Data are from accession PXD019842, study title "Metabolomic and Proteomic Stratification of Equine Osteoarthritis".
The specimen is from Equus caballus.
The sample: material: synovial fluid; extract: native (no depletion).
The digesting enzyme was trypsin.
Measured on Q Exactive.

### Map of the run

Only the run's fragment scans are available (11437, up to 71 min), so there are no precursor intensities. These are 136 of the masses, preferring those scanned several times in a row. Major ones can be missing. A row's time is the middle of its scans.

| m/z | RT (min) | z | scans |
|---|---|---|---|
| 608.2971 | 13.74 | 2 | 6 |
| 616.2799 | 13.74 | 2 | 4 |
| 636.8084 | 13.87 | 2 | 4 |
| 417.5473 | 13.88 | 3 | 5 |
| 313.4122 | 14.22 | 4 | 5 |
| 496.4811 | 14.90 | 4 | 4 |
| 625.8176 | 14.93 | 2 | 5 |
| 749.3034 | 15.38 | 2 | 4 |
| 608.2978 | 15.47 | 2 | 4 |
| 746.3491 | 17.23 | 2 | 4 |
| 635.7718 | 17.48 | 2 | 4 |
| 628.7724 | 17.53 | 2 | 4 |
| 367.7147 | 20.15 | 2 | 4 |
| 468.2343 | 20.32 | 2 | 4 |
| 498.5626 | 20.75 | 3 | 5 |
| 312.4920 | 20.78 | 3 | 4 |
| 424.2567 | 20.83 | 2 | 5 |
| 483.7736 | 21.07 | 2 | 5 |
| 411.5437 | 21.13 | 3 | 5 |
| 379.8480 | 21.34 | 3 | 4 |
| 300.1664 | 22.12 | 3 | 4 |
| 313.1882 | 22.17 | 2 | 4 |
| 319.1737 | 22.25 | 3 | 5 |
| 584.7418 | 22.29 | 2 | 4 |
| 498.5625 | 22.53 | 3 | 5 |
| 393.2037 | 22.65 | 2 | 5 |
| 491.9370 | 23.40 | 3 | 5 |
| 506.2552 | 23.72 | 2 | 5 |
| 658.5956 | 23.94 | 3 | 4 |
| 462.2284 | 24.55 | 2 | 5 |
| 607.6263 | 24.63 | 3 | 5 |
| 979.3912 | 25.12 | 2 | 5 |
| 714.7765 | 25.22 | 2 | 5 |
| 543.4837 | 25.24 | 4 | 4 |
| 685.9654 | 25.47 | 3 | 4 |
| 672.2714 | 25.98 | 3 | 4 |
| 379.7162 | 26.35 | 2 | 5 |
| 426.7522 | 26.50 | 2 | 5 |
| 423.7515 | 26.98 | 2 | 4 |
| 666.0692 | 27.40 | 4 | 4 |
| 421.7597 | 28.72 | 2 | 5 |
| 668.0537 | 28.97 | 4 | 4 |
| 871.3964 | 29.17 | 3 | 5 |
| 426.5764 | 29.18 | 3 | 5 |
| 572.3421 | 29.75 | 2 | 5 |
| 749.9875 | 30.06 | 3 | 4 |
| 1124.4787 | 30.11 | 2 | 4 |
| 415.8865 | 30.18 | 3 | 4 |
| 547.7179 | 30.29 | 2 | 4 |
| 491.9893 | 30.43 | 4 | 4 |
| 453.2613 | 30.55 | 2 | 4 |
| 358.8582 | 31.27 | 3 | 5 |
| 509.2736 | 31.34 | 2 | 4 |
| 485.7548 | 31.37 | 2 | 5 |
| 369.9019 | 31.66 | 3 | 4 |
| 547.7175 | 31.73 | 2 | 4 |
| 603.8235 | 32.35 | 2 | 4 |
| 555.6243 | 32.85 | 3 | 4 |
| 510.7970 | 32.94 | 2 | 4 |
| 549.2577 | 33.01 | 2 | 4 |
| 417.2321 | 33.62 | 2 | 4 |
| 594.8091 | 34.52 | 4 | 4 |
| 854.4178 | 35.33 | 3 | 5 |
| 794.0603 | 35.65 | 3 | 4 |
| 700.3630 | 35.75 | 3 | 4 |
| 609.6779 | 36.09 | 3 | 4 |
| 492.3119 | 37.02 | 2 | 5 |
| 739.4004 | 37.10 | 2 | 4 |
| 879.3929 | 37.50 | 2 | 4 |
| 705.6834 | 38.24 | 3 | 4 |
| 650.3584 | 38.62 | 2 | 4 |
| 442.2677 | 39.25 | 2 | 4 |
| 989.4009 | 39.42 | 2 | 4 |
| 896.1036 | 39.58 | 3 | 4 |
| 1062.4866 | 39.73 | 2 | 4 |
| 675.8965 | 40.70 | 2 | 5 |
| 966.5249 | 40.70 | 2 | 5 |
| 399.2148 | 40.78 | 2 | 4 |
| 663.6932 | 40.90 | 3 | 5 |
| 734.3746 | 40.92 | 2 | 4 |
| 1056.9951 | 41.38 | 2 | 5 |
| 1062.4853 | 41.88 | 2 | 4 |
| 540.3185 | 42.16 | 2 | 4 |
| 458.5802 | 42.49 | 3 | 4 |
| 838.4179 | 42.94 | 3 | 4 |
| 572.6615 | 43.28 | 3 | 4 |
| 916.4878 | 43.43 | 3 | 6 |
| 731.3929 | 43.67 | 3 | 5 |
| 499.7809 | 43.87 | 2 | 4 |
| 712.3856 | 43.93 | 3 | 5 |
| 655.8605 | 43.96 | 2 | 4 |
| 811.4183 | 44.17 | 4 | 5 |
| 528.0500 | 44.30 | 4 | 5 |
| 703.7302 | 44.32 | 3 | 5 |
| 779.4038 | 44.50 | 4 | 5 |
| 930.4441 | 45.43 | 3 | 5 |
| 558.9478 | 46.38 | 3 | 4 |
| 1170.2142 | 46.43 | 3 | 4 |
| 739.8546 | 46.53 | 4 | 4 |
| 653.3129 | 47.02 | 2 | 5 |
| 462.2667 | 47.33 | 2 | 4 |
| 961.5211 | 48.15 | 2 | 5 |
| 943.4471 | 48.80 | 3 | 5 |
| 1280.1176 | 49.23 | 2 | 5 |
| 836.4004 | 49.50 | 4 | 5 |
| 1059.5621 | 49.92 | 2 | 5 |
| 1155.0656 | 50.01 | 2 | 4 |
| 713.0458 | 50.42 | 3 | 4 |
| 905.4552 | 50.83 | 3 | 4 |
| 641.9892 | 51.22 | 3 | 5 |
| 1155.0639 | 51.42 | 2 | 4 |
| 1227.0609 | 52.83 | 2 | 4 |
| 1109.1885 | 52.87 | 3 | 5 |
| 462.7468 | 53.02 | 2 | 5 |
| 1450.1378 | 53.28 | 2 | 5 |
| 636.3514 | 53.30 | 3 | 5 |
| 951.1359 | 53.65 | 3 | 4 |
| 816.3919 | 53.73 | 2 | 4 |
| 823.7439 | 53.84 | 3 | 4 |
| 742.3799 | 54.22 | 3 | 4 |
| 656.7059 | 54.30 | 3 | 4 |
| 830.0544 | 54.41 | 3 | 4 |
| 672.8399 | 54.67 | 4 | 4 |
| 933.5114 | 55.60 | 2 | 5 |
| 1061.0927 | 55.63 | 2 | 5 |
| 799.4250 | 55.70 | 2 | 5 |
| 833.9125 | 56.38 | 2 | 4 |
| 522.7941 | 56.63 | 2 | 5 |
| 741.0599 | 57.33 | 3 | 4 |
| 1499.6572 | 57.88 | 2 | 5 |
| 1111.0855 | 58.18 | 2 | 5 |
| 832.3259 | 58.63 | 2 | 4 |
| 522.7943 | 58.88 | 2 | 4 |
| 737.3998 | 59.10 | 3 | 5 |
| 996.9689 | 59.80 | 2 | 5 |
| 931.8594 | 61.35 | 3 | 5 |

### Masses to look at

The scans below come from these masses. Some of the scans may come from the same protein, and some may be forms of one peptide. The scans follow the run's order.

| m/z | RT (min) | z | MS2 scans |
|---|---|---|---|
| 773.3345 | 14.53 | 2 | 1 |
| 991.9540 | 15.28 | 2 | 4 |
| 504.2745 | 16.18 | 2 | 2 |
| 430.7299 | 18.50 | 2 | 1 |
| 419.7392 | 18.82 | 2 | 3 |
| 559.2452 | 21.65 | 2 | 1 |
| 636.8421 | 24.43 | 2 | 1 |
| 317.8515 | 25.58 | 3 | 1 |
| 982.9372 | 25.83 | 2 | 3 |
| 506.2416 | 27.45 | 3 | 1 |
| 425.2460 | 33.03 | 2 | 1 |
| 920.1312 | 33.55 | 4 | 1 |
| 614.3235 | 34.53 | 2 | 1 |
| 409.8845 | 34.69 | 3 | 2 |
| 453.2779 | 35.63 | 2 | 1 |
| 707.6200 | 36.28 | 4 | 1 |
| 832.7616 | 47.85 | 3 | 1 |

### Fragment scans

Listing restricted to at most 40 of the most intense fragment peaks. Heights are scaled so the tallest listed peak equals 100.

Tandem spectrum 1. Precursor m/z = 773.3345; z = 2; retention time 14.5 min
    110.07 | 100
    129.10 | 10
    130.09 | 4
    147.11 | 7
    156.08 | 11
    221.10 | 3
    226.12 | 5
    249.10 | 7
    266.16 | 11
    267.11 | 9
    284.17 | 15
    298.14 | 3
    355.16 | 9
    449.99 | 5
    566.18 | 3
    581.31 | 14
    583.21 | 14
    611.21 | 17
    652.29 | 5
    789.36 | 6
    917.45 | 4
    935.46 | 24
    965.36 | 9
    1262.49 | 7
Sequence: DDNEHPQEPAEHK
Probability correct: 90%
Competing matches: none
Assigned peaks:
| m/z | ion |
|---|---|
| 110.07 | H immonium |
| 935.46 | y8 |
| 611.21 | b5 |
| 284.17 | y2 |
| 583.21 | a5 |
| 581.31 | y5 |
| 266.16 | y2-H2O |
| 129.10 | y1-H2O |
| 355.16 | PQE internal |
| 267.11 | EH internal |
| 965.36 | b8 |
| 1262.49 | b11 |
| 249.10 | EH-H2O internal |
| 147.11 | y1 |
| 652.29 | PQEPAE internal |
| 226.12 | PQ internal |
| 917.45 | y8-H2O |
| 130.09 | y1-NH3 |
| 298.14 | EPA internal |

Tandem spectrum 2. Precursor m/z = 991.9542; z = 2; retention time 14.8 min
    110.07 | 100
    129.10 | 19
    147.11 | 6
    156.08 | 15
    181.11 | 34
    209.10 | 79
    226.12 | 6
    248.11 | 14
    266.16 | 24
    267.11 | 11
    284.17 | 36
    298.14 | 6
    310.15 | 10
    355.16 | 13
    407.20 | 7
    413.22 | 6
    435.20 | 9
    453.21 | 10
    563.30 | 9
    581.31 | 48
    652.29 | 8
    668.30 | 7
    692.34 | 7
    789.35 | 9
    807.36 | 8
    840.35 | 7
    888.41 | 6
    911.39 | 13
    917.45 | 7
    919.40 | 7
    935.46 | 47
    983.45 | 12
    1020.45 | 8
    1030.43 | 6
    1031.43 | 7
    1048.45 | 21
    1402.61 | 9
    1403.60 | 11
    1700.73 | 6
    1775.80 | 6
Against scan 1, the neutral mass is about 437.24 Da heavier. Shared peaks include that scan's y1, y2, y5 and y8. Moved by the same mass: that scan's b5 to 1048.45 (b9 here), b8 to 1402.61 (b12 here).
Sequence: HATKDDNEHPQEPAEHK
Probability correct: 99%
Competing matches: none
Assigned peaks:
| m/z | ion |
|---|---|
| 110.07 | H immonium |
| 209.10 | b2 |
| 581.31 | y5 |
| 935.46 | y8 |
| 284.17 | y2 |
| 181.11 | a2 |
| 266.16 | y2-H2O |
| 1048.45 | b9 |
| 129.10 | y1-H2O |
| 911.39 | b8 |
| 355.16 | PQE internal |
| 983.45 | parent-NH3(2+) |
| 267.11 | EH internal |
| 1403.60 | b12+i |
| 310.15 | b3 |
| 435.20 | PAEH internal |
| 563.30 | y5-H2O |
| 1402.61 | b12 |
| 1020.45 | a9 |
| 652.29 | PQEPAE internal |
| 917.45 | y8-H2O |
| 668.30 | b6 |
| 1031.43 | b9-NH3 |
| 692.34 | y6-H2O |
| 413.22 | y3 |
| 147.11 | y1 |
| 298.14 | EPA internal |
| 1030.43 | b9-H2O |
| 226.12 | PQ internal |

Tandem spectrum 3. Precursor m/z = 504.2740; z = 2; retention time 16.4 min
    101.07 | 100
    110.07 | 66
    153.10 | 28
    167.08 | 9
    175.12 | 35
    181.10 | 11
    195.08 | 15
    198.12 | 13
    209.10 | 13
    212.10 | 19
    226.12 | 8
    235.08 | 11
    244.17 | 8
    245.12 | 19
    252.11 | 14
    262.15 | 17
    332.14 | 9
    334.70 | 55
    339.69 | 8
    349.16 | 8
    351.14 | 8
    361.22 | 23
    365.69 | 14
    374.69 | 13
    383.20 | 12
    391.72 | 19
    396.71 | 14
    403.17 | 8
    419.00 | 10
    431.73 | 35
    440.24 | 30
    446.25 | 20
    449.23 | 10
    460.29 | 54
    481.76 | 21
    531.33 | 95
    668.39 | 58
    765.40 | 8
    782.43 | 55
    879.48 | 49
Sequence: (+57.02)-APNHAVVSR
Probability correct: 85%
Competing matches: something unlisted 15%
Assigned peaks:
| m/z | ion |
|---|---|
| 101.07 | a1 |
| 531.33 | y5 |
| 110.07 | H immonium |
| 668.39 | y6 |
| 334.70 | y6(2+) |
| 782.43 | y7 |
| 460.29 | y4 |
| 879.48 | y8 |
| 431.73 | y8-NH3(2+) |
| 175.12 | y1 |
| 440.24 | y8(2+) |
| 361.22 | y3 |
| 245.12 | y2-NH3 |
| 391.72 | y7(2+) |
| 212.10 | PN internal |
| 262.15 | y2 |
| 252.11 | NH internal |
| 209.10 | HA internal |
| 198.12 | a2 |
| 383.20 | y7-NH3(2+) |
| 349.16 | PNH internal |
| 226.12 | b2 |
| 765.40 | y7-NH3 |

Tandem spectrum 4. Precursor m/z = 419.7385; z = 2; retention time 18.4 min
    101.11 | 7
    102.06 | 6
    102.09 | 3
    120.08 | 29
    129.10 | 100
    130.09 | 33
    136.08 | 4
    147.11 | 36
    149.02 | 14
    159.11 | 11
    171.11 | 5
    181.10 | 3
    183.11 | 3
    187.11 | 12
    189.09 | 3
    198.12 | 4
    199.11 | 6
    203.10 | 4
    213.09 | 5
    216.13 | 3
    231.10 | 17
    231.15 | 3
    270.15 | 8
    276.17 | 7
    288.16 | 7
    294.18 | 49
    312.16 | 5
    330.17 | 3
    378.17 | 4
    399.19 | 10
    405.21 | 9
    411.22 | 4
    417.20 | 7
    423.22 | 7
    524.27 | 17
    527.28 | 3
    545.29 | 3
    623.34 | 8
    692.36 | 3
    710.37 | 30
Sequence: KSVTEFK
Probability correct: 99%
Competing matches: none
Assigned peaks:
| m/z | ion |
|---|---|
| 129.10 | y1-H2O |
| 294.18 | y2 |
| 147.11 | y1 |
| 130.09 | y1-NH3 |
| 710.37 | y6 |
| 120.08 | F immonium |
| 231.10 | TE internal |
| 524.27 | y4 |
| 187.11 | SV internal |
| 159.11 | SV-CO internal |
| 405.21 | y3-H2O |
| 623.34 | y5 |
| 270.15 | SVT-H2O internal |
| 276.17 | y2-H2O |
| 288.16 | SVT internal |
| 417.20 | SVTE internal |
| 101.11 | a1 |
| 423.22 | y3 |
| 102.06 | E immonium |
| 199.11 | b2-NH3 |
| 213.09 | TE-H2O internal |
| 312.16 | VTE-H2O internal |
| 378.17 | TEF internal |
| 411.22 | parent-NH3(2+) |
| 198.12 | b2-H2O |
| 203.10 | TE-CO internal |
| 692.36 | b6 |
| 545.29 | b5 |
| 330.17 | VTE internal |
| 216.13 | b2 |
| 527.28 | b5-H2O |

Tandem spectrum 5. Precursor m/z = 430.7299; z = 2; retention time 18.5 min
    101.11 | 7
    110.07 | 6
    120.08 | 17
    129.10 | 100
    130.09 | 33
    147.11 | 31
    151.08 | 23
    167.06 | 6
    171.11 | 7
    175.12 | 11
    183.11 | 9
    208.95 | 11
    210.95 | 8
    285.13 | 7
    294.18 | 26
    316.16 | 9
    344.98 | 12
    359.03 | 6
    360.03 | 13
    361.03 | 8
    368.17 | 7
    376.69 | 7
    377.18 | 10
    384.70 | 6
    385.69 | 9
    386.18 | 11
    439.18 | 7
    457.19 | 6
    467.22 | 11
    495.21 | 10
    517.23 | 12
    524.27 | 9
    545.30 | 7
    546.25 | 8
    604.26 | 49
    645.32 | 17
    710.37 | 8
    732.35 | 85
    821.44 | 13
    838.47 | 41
Compared with scan 4, the neutral mass is about 21.98 Da heavier. The peaks in common include that scan's y1 and y2. Shifted by that mass: scan 4's y4 to 546.25, y5 to 645.32, y6 to 732.35.
Sequence: KSVTEFK with a sodium ion in place of a proton (+21.982 Da) (unlocalised)
Probability correct: 90%
Competing matches: none
Assigned peaks:
| m/z | ion |
|---|---|
| 129.10 | y1-H2O |
| 732.35 | y6 |
| 130.09 | y1-NH3 |
| 147.11 | y1 |
| 294.18 | y2 |
| 120.08 | F immonium |
| 645.32 | y5 |
| 546.25 | y4 |
| 439.18 | SVTE(+21.98) internal |
| 101.11 | a1 |

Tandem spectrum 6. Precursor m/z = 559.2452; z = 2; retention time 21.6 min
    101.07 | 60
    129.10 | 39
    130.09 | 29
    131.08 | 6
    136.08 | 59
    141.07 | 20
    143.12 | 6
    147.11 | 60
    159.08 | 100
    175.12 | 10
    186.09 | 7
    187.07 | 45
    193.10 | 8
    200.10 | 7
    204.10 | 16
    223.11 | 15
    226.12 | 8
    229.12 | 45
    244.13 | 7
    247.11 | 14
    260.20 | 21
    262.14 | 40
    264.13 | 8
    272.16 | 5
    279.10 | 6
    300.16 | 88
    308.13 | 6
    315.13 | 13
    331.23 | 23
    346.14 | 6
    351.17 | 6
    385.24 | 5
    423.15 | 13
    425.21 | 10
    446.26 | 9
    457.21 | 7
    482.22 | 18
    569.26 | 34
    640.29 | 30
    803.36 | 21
Sequence: DAQYASGYDK
Probability correct: 99%
Competing matches: none
Assigned peaks:
| m/z | ion |
|---|---|
| 159.08 | a2 |
| 101.07 | Q immonium |
| 147.11 | y1 |
| 136.08 | Y immonium |
| 187.07 | b2 |
| 262.14 | y2 |
| 129.10 | y1-H2O |
| 569.26 | y5 |
| 640.29 | y6 |
| 130.09 | y1-NH3 |
| 803.36 | y7 |
| 482.22 | y4 |
| 315.13 | b3 |
| 423.15 | SGYD internal |
| 425.21 | y3 |
| 244.13 | y2-H2O |
| 457.21 | y8-H2O(2+) |
| 200.10 | AQ internal |
| 279.10 | YD internal |
| 308.13 | SGY internal |

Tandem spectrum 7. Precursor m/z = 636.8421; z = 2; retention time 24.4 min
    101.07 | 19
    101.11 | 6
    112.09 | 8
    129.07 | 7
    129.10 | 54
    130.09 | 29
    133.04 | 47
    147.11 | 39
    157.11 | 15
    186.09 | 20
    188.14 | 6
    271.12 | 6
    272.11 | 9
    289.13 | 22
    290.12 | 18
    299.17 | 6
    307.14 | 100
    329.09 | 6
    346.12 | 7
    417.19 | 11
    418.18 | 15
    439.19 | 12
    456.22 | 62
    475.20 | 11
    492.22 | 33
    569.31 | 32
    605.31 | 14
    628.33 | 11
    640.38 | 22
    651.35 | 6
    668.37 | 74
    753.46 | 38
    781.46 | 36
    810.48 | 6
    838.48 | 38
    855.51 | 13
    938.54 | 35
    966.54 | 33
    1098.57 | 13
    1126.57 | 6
Sequence: RPSDIVIGQC(+57.02)K
Probability correct: 99%
Competing matches: none
Assigned peaks:
| m/z | ion |
|---|---|
| 307.14 | y2 |
| 668.37 | b6 |
| 456.22 | b4 |
| 129.10 | y1-H2O |
| 133.04 | C(cam) immonium |
| 147.11 | y1 |
| 753.46 | a7 |
| 838.48 | b8 |
| 781.46 | b7 |
| 938.54 | a9 |
| 492.22 | y4 |
| 966.54 | b9 |
| 569.31 | b5 |
| 130.09 | y1-NH3 |
| 289.13 | y2-H2O |
| 640.38 | a6 |
| 186.09 | GQ internal |
| 101.07 | Q immonium |
| 290.12 | y2-NH3 |
| 418.18 | y3-NH3 |
| 605.31 | y5 |
| 1098.57 | a10 |
| 439.19 | b4-NH3 |
| 628.33 | parent-NH3(2+) |
| 417.19 | y3-H2O |
| 475.20 | y4-NH3 |
| 112.09 | R-NH3 immonium |
| 346.12 | GQC(+57.02) internal |
| 651.35 | b6-NH3 |
| 810.48 | a8 |
| 101.11 | K immonium |
| 1126.57 | b10 |
| 299.17 | IGQ internal |

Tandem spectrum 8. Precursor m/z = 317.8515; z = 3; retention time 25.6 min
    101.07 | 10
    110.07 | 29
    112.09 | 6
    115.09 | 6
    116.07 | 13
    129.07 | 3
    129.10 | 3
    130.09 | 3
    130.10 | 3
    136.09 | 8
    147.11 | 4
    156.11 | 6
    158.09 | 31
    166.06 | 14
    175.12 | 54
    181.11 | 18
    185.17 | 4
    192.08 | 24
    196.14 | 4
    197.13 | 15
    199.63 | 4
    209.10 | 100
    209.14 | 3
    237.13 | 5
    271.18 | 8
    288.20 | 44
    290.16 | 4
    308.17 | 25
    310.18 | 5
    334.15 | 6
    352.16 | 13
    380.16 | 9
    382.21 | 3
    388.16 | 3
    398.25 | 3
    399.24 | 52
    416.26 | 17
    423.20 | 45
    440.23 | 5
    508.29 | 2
Sequence: AHVDIQLR
Probability correct: 99%
Competing matches: none
Assigned peaks:
| m/z | ion |
|---|---|
| 209.10 | b2 |
| 175.12 | y1 |
| 399.24 | y3-NH3 |
| 423.20 | b4 |
| 288.20 | y2 |
| 158.09 | y1-NH3 |
| 110.07 | H immonium |
| 308.17 | b3 |
| 181.11 | a2 |
| 416.26 | y3 |
| 352.16 | HVD internal |
| 101.07 | Q immonium |
| 271.18 | y2-NH3 |
| 112.09 | R-NH3 immonium |
| 237.13 | HV internal |
| 290.16 | b3-H2O |
| 209.14 | HV-CO internal |
| 398.25 | y3-H2O |

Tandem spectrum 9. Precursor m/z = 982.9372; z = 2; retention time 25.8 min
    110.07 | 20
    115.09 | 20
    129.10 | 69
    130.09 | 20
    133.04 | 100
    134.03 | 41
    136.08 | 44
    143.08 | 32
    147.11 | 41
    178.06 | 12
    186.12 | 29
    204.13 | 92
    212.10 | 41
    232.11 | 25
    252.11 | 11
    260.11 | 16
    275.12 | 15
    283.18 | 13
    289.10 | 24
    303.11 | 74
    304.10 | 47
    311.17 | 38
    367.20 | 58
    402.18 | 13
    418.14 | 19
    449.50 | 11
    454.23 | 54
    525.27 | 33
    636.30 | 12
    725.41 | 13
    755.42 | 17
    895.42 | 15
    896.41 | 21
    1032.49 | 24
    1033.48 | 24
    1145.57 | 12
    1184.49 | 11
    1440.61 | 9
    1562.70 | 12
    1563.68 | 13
Sequence: AAC(+57.02)VC(+57.02)Q(+0.98)ELHNQQASYGK
Probability correct: 90%
Competing matches: AAC(+57.02)VC(+57.02)QELHN(+0.98)QQASYGK 10%
Same sequence; the site is what is uncertain.
Assigned peaks (best match):
| m/z | ion |
|---|---|
| 133.04 | C(cam) immonium |
| 204.13 | y2 |
| 303.11 | b3 |
| 129.10 | y1-H2O |
| 367.20 | y3 |
| 454.23 | y4 |
| 136.08 | Y immonium |
| 147.11 | y1 |
| 525.27 | y5 |
| 143.08 | b2 |
| 186.12 | y2-H2O |
| 232.11 | C(+57.02)V-CO internal |
| 1032.49 | y9 |
| 115.09 | a2 |
| 130.09 | y1-NH3 |
| 110.07 | H immonium |
| 260.11 | C(+57.02)V internal |
| 895.42 | y8 |
| 275.12 | a3 |
| 402.18 | b4 |
| 1563.68 | y13 |
| 1145.57 | y10 |
| 636.30 | y6-NH3 |
| 252.11 | HN internal |
| 1184.49 | b10 |
| 1440.61 | b12 |

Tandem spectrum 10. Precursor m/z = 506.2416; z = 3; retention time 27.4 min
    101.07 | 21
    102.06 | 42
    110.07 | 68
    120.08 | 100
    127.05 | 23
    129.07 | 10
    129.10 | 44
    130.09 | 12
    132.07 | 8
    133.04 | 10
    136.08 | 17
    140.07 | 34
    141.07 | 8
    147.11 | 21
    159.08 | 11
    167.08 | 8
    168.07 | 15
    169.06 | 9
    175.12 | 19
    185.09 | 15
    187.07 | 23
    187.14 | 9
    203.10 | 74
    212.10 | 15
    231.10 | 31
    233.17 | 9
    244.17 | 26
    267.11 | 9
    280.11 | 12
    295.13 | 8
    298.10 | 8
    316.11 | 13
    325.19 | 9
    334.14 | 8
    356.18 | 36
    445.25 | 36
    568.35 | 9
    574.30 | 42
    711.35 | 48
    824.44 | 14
Sequence: TEEGEFLHEGGGVR
Probability correct: 90%
Competing matches: none
Assigned peaks:
| m/z | ion |
|---|---|
| 120.08 | F immonium |
| 203.10 | a2 |
| 110.07 | H immonium |
| 711.35 | y7 |
| 102.06 | E immonium |
| 574.30 | y6 |
| 356.18 | y7(2+) |
| 445.25 | y5 |
| 231.10 | b2 |
| 187.07 | EG internal |
| 175.12 | y1 |
| 824.44 | y8 |
| 316.11 | EEG internal |
| 159.08 | EG-CO internal |
| 267.11 | HE internal |
| 169.06 | EG-H2O internal |
| 334.14 | GEF internal |
| 298.10 | EEG-H2O internal |

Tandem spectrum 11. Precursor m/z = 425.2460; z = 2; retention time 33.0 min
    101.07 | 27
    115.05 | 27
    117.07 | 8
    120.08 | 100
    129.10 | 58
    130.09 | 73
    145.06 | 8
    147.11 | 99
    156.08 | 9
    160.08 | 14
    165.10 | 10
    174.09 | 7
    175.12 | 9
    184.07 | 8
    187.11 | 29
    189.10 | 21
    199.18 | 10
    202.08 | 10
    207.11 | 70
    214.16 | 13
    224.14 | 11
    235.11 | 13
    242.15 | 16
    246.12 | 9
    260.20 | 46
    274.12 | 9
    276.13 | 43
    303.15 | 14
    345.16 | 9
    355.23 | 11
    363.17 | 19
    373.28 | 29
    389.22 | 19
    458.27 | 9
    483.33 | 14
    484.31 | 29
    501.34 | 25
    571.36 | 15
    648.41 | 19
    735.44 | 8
Sequence: GGSFQLLK
Probability correct: 99%
Competing matches: none
Assigned peaks:
| m/z | ion |
|---|---|
| 120.08 | F immonium |
| 147.11 | y1 |
| 130.09 | y1-NH3 |
| 207.11 | SF-CO internal |
| 129.10 | y1-H2O |
| 260.20 | y2 |
| 276.13 | FQ internal |
| 484.31 | y4-NH3 |
| 373.28 | y3 |
| 101.07 | Q immonium |
| 115.05 | b2 |
| 501.34 | y4 |
| 363.17 | SFQ internal |
| 389.22 | FQL internal |
| 648.41 | y5 |
| 242.15 | QL internal |
| 483.33 | y4-H2O |
| 235.11 | SF internal |
| 214.16 | QL-CO internal |
| 355.23 | QLL internal |
| 202.08 | b3 |
| 345.16 | SFQ-H2O internal |
| 117.07 | GS-CO internal |
| 145.06 | GS internal |
| 184.07 | b3-H2O |
| 735.44 | y6 |
| 174.09 | a3 |

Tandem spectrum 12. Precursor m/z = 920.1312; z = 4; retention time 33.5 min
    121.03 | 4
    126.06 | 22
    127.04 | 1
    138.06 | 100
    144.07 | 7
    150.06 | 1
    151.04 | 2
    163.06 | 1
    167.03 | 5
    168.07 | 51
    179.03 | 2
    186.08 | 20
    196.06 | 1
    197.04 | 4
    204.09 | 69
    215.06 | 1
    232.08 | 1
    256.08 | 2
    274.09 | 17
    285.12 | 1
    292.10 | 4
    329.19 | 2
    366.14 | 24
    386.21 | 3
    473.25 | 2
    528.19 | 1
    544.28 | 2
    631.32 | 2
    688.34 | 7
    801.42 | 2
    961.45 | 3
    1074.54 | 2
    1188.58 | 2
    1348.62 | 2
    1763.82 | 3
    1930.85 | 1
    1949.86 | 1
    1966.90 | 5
Sequence: NSTLC(+57.02)NLC(+57.02)IGSASGPGR and an N-glycan of composition HexNAc4Hex5NeuAc1 (+1913.677 Da), position not fixed by the fragments
Probability correct: 90%
Competing matches: none
Assigned peaks:
| m/z | ion |
|---|---|
| 138.06 | HexNAc fragment oxonium |
| 204.09 | HexNAc oxonium |
| 168.07 | HexNAc-2H2O oxonium |
| 366.14 | HexHexNAc oxonium |
| 186.08 | HexNAc-H2O oxonium |
| 274.09 | NeuAc-H2O oxonium |
| 144.07 | HexNAc fragment oxonium |
| 688.34 | y8 |
| 1966.90 | Y1 |
| 292.10 | NeuAc oxonium |
| 1763.82 | Y0 |
| 961.45 | y10 |
| 386.21 | y4 |
| 473.25 | y5 |
| 801.42 | y9 |
| 1188.58 | y12 |
| 1348.62 | y13 |
| 544.28 | y6 |
| 631.32 | y7 |
| 329.19 | y3 |
| 1074.54 | y11 |
| 528.19 | Hex2HexNAc oxonium |
| 285.12 | b3-H2O |

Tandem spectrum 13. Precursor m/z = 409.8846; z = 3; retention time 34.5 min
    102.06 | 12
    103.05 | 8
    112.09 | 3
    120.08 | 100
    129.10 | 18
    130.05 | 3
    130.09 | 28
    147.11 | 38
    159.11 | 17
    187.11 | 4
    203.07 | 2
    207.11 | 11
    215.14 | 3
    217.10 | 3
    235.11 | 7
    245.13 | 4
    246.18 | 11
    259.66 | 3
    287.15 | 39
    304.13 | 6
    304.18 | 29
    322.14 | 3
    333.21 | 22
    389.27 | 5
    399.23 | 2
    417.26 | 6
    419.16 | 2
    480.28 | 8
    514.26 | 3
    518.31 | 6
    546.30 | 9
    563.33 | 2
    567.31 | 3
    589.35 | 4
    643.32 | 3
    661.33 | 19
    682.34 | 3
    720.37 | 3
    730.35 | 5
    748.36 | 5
Sequence: FRIEDSFSVK
Probability correct: 99%
Competing matches: none
Assigned peaks:
| m/z | ion |
|---|---|
| 120.08 | F immonium |
| 287.15 | b2-NH3 |
| 147.11 | y1 |
| 304.18 | b2 |
| 130.09 | y1-NH3 |
| 333.21 | y3 |
| 661.33 | b5 |
| 129.10 | y1-H2O |
| 159.11 | SV-CO internal |
| 102.06 | E immonium |
| 207.11 | SF-CO internal |
| 246.18 | y2 |
| 546.30 | b4 |
| 480.28 | y4 |
| 235.11 | SF internal |
| 417.26 | b3 |
| 518.31 | a4 |
| 304.13 | SFS-H2O internal |
| 748.36 | b6 |
| 730.35 | b6-H2O |
| 389.27 | a3 |
| 187.11 | SV internal |
| 217.10 | SF-H2O internal |
| 567.31 | y5 |
| 322.14 | SFS internal |
| 514.26 | RIED internal |
| 643.32 | b5-H2O |
| 682.34 | y6 |
| 720.37 | a6 |
| 112.09 | R-NH3 immonium |
| 203.07 | DS internal |
| 399.23 | RIE internal |

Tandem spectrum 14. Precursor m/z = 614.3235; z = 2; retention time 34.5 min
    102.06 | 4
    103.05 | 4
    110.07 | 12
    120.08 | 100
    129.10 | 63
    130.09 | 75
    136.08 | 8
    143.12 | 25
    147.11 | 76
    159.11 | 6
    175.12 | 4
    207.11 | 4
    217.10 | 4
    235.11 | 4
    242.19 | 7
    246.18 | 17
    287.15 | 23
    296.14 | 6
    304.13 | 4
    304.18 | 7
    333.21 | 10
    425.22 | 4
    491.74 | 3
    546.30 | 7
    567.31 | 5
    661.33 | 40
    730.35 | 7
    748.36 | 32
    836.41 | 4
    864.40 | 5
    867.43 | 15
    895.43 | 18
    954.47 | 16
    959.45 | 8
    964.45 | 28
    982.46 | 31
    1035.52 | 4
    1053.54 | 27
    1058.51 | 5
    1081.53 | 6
Same neutral mass as scan 13, in a different charge state and at about the same time. Shared peaks include scan 13's b2, b4, b5, b6, y1, y2, y3 and y5.
Sequence: FRIEDSFSVK
Probability correct: 99%
Competing matches: none
Assigned peaks:
| m/z | ion |
|---|---|
| 120.08 | F immonium |
| 147.11 | y1 |
| 130.09 | y1-NH3 |
| 129.10 | y1-H2O |
| 661.33 | b5 |
| 748.36 | b6 |
| 982.46 | b8 |
| 964.45 | b8-H2O |
| 1053.54 | a9 |
| 287.15 | b2-NH3 |
| 895.43 | b7 |
| 246.18 | y2 |
| 954.47 | a8 |
| 867.43 | a7 |
| 333.21 | y3 |
| 730.35 | b6-H2O |
| 546.30 | b4 |
| 304.18 | b2 |
| 1081.53 | b9 |
| 567.31 | y5 |
| 217.10 | SF-H2O internal |
| 207.11 | SF-CO internal |
| 102.06 | E immonium |
| 235.11 | SF internal |
| 491.74 | b8(2+) |

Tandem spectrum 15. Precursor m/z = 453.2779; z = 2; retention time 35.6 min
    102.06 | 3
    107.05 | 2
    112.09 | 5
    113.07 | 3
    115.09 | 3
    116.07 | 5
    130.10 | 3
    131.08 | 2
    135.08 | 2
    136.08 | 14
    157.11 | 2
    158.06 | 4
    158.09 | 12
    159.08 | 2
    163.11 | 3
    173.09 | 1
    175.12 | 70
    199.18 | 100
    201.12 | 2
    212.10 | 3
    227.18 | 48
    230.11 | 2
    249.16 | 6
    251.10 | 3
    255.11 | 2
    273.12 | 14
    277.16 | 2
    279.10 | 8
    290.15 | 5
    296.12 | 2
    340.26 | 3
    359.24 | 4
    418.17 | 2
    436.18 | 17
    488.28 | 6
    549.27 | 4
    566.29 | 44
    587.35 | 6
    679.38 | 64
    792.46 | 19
Sequence: ILIIYDR
Probability correct: 98%
Competing matches: none
Assigned peaks:
| m/z | ion |
|---|---|
| 199.18 | a2 |
| 175.12 | y1 |
| 679.38 | y5 |
| 227.18 | b2 |
| 566.29 | y4 |
| 792.46 | y6 |
| 436.18 | y3-NH3 |
| 273.12 | y2-NH3 |
| 136.08 | Y immonium |
| 158.09 | y1-NH3 |
| 279.10 | YD internal |
| 249.16 | IY-CO internal |
| 290.15 | y2 |
| 112.09 | R-NH3 immonium |
| 549.27 | y4-NH3 |
| 340.26 | b3 |
| 251.10 | YD-CO internal |
| 277.16 | IY internal |
| 157.11 | y1-H2O |

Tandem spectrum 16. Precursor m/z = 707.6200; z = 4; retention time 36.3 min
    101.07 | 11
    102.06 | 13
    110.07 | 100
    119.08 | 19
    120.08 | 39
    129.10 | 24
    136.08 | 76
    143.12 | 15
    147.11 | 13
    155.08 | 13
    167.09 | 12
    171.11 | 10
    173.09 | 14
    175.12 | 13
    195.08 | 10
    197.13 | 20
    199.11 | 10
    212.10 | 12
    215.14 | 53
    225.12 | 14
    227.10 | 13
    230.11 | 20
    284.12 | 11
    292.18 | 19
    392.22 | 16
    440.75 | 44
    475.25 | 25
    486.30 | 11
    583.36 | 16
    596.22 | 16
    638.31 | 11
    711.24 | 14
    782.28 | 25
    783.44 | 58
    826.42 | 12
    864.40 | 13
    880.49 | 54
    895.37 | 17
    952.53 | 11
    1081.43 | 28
Sequence: ELGPEQLTHHLQEVGHAAPP(+15.99)SPPLTR
Probability correct: 40%
Competing matches: something unlisted 60%
Assigned peaks:
| m/z | ion |
|---|---|
| 110.07 | H immonium |
| 783.44 | y7 |
| 880.49 | y8 |
| 215.14 | a2 |
| 440.75 | y8(2+) |
| 292.18 | y5(2+) |
| 583.36 | y5 |
| 392.22 | y7(2+) |
| 143.12 | LG-CO internal |
| 225.12 | b2-H2O |
| 227.10 | PE internal |
| 175.12 | y1 |
| 102.06 | a1 |
| 155.08 | GP internal |
| 826.42 | b15-NH3(2+) |
| 284.12 | GPE internal |
| 486.30 | y4 |
| 101.07 | Q immonium |
| 199.11 | PE-CO internal |
| 171.11 | LG internal |

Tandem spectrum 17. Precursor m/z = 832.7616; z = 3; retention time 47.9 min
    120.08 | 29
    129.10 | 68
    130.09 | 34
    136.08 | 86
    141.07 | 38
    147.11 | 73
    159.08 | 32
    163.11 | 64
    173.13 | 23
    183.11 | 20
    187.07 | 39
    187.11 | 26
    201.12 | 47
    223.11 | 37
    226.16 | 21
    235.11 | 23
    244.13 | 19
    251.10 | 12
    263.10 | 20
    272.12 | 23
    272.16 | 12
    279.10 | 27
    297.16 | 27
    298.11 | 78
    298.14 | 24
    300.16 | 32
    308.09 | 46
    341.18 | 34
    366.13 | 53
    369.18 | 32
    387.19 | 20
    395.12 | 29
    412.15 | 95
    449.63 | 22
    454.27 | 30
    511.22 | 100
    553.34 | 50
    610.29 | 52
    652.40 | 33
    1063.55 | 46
Sequence: ADLSYDVGVSALEIPKDIVVNC(+47.98)K
Probability correct: 40%
Competing matches: something unlisted 60%
Assigned peaks:
| m/z | ion |
|---|---|
| 511.22 | y4 |
| 412.15 | y3 |
| 136.08 | Y immonium |
| 298.11 | y2 |
| 147.11 | y1 |
| 129.10 | y1-H2O |
| 366.13 | SYD internal |
| 610.29 | y5 |
| 553.34 | PKDIV internal |
| 201.12 | LS internal |
| 1063.55 | y9 |
| 187.07 | b2 |
| 223.11 | SY-CO internal |
| 130.09 | y1-NH3 |
| 341.18 | PKD internal |
| 652.40 | PKDIVV internal |
| 369.18 | b4-H2O |
| 300.16 | b3 |
| 159.08 | a2 |
| 454.27 | IPKD internal |
| 395.12 | y3-NH3 |
| 279.10 | YD internal |
| 187.11 | VS internal |
| 173.13 | LS-CO internal |
| 272.12 | DVG internal |
| 226.16 | PK internal |
| 387.19 | b4 |
| 183.11 | LS-H2O internal |
| 244.13 | KD internal |
| 251.10 | SY internal |
| 272.16 | a3 |

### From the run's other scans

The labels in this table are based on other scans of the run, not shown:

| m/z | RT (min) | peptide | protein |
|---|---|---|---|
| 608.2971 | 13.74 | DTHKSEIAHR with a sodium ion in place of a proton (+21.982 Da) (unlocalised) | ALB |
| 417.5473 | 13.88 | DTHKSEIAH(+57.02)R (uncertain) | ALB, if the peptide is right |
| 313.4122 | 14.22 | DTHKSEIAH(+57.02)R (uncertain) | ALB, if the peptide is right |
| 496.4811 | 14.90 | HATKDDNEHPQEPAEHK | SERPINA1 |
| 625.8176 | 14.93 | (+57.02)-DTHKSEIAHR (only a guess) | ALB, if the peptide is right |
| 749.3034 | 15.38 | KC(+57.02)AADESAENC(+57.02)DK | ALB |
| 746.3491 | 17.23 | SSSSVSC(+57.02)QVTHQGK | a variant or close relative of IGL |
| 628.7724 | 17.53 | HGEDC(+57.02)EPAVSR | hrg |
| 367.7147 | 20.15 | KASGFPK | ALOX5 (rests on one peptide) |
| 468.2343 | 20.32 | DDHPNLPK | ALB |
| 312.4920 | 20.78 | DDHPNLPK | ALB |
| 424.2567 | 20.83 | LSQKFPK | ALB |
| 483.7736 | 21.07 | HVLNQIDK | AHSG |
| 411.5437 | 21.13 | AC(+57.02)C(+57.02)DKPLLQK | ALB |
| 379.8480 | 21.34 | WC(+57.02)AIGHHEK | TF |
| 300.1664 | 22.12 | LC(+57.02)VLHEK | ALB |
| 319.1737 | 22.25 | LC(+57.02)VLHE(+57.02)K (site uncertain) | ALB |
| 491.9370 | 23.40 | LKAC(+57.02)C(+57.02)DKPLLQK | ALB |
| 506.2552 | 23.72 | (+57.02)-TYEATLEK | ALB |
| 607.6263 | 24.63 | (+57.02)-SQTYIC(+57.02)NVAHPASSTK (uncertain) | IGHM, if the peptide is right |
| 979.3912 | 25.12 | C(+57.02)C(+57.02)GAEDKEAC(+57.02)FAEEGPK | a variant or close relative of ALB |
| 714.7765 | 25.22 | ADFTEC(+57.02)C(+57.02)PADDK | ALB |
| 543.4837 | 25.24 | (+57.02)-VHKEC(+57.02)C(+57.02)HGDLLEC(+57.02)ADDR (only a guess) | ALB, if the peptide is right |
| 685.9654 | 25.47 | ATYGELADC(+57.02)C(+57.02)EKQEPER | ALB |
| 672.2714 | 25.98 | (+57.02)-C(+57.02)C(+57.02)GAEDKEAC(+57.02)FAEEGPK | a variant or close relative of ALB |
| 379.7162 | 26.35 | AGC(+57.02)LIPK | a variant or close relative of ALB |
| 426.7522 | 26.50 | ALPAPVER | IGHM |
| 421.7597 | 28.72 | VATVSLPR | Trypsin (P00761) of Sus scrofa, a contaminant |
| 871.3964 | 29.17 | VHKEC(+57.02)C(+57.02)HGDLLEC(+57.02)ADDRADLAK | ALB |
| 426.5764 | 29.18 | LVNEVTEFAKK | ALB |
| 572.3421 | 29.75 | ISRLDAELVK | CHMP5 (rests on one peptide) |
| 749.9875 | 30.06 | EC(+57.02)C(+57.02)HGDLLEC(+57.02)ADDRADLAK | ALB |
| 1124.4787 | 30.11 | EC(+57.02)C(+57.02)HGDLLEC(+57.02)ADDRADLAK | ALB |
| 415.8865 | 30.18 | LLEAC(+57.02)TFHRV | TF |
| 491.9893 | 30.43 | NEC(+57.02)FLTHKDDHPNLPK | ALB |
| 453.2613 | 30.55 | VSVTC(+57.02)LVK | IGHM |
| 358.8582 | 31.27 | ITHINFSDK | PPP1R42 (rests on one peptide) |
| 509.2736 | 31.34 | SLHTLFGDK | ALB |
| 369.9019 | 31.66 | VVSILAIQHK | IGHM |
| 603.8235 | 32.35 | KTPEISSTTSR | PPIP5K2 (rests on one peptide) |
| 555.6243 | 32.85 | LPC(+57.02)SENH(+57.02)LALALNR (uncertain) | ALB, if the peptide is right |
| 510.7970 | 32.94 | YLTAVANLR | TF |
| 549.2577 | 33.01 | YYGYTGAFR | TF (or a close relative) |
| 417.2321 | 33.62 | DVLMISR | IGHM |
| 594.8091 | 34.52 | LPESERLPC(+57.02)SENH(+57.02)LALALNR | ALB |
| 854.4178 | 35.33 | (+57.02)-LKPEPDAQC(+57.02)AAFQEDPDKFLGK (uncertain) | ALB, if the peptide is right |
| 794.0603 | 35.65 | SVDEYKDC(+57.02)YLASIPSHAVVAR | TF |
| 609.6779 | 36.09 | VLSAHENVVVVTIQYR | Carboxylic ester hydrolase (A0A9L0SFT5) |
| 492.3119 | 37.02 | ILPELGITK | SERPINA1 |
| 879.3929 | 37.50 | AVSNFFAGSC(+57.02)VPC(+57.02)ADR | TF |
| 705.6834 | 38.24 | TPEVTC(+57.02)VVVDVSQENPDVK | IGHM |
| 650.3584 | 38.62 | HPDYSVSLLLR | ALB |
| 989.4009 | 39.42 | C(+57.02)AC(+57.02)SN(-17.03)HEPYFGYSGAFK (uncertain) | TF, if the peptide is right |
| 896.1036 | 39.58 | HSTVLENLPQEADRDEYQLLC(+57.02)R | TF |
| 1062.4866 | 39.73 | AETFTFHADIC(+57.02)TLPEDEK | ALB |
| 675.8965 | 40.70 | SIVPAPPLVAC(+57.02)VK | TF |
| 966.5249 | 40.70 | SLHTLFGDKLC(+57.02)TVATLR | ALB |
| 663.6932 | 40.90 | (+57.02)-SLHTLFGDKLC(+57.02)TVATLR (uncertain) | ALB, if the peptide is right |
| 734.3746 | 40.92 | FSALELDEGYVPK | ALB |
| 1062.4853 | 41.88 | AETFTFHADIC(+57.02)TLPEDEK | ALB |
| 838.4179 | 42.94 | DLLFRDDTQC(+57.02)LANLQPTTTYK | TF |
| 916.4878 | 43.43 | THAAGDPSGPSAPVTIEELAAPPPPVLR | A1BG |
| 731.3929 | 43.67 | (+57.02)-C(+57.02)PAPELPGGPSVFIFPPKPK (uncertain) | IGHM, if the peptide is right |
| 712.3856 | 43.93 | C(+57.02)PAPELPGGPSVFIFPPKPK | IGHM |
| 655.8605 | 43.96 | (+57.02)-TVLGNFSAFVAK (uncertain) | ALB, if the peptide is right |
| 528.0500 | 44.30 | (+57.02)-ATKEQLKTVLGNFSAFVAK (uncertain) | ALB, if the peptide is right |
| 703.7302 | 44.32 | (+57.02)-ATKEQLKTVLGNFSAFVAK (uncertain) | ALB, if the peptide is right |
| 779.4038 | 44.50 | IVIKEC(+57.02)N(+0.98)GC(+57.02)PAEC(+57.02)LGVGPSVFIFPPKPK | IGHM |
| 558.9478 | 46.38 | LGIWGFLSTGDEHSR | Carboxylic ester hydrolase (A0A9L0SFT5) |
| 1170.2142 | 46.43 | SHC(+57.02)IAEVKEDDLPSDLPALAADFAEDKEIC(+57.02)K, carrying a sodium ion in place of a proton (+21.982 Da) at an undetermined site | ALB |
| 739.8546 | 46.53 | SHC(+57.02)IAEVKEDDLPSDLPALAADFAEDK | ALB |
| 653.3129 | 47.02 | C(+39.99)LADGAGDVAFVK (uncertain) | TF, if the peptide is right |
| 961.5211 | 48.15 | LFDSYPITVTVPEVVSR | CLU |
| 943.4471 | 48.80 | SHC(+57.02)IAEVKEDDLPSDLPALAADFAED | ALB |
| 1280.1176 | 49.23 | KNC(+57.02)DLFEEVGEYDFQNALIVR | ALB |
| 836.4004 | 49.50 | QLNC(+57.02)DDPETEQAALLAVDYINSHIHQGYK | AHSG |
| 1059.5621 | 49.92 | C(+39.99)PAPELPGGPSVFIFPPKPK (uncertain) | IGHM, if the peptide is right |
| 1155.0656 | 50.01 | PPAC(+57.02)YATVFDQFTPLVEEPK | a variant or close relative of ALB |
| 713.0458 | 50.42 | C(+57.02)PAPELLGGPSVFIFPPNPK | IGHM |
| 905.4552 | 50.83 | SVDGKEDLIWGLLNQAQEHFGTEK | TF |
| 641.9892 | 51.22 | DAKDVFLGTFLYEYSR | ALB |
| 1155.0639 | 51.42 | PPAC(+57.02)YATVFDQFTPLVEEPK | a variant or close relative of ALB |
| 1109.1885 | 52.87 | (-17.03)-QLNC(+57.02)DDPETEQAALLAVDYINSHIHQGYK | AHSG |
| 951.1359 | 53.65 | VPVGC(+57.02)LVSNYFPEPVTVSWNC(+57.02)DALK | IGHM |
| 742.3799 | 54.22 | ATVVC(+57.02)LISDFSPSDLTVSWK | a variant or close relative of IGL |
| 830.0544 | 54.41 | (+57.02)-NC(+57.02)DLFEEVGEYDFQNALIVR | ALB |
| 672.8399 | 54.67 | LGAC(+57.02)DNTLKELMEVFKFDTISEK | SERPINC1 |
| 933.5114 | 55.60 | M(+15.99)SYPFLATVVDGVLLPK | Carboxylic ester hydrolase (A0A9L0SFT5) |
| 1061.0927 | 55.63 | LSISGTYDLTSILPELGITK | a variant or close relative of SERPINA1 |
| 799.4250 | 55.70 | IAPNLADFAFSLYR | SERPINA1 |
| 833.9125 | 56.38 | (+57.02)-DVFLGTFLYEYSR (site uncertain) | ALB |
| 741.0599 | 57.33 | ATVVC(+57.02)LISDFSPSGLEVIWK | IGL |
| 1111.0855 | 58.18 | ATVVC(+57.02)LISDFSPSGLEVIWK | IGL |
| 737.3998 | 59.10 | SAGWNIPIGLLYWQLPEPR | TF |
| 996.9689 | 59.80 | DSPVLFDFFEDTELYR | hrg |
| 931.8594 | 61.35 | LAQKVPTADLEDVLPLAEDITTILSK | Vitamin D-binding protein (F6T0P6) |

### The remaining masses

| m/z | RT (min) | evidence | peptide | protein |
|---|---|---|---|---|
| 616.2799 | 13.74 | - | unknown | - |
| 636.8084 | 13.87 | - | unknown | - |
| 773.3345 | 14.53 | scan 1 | DDNEHPQEPAEHK | SERPINA1 |
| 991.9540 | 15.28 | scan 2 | HATKDDNEHPQEPAEHK | SERPINA1 |
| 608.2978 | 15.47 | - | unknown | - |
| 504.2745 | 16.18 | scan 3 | (+57.02)-APNHAVVSR | TF |
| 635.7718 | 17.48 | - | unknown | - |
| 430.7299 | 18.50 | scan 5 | KSVTEFK + a sodium ion in place of a proton (+21.982 Da) (site open) | TF |
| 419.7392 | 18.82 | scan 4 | KSVTEFK | TF |
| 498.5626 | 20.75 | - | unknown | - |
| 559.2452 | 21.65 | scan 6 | DAQYASGYDK | CFB |
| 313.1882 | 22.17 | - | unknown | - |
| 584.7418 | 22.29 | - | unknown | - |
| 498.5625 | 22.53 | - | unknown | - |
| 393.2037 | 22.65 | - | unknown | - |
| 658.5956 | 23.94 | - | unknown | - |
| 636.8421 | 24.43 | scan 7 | RPSDIVIGQC(+57.02)K | hrg |
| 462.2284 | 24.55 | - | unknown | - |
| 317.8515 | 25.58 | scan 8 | AHVDIQLR | KNG1 |
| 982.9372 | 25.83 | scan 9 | AAC(+57.02)VC(+57.02)Q(+0.98)ELHNQQASYGK (site uncertain) | TF |
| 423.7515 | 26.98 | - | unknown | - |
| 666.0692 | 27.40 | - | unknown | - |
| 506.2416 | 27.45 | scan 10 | TEEGEFLHEGGGVR | FGA |
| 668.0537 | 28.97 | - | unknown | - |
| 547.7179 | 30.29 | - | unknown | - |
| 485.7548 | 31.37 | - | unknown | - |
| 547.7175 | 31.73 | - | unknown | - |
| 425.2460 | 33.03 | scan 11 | GGSFQLLK | CFB |
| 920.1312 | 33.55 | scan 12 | NSTLC(+57.02)NLC(+57.02)IGSASGPGR and an N-glycan of composition HexNAc4Hex5NeuAc1 (+1913.677 Da), position not fixed by the fragments | TF |
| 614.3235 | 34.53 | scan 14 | FRIEDSFSVK | SERPINC1 |
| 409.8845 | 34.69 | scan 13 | FRIEDSFSVK | SERPINC1 |
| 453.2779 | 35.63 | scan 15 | ILIIYDR | a variant or close relative of SERPINA1 |
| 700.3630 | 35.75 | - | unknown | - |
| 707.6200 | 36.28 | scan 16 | ELGPEQLTHHLQEVGHAAPP(+15.99)SPPLTR (only a guess) | ECM1, if the peptide is right |
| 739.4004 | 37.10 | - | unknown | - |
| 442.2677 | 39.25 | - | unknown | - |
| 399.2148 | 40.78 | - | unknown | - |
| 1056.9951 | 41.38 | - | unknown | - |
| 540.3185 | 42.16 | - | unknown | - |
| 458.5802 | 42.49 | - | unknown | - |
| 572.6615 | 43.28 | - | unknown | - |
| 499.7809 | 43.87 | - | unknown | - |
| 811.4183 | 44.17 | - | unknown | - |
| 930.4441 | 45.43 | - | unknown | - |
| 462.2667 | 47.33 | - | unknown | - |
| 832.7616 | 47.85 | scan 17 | ADLSYDVGVSALEIPKDIVVNC(+47.98)K (only a guess) | hrg, if the peptide is right |
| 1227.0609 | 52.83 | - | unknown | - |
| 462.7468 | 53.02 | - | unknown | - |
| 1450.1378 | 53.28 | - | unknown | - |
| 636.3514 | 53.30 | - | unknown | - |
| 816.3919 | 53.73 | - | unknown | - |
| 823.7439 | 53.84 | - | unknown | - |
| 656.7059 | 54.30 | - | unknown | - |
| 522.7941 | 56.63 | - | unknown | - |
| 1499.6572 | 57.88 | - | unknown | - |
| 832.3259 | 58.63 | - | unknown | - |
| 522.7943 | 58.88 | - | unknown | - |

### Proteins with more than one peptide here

- Scans 1, 2 and 15: 3 peptides of Serpin family A member 1 (SERPINA1, F7CYP1) or of its close relatives.
- Scans 3, 4, 5, 9 and 12: 4 peptides of Serotransferrin (TF, P27425). These scans cover residues 515-531, 596-602, 609-617 and 621-637 of its 706 residues.
- Scans 6 and 11: 2 peptides of Complement factor B (CFB, A0A3Q2IDD2). These scans cover residues 46-53 and 663-672 of its 768 residues.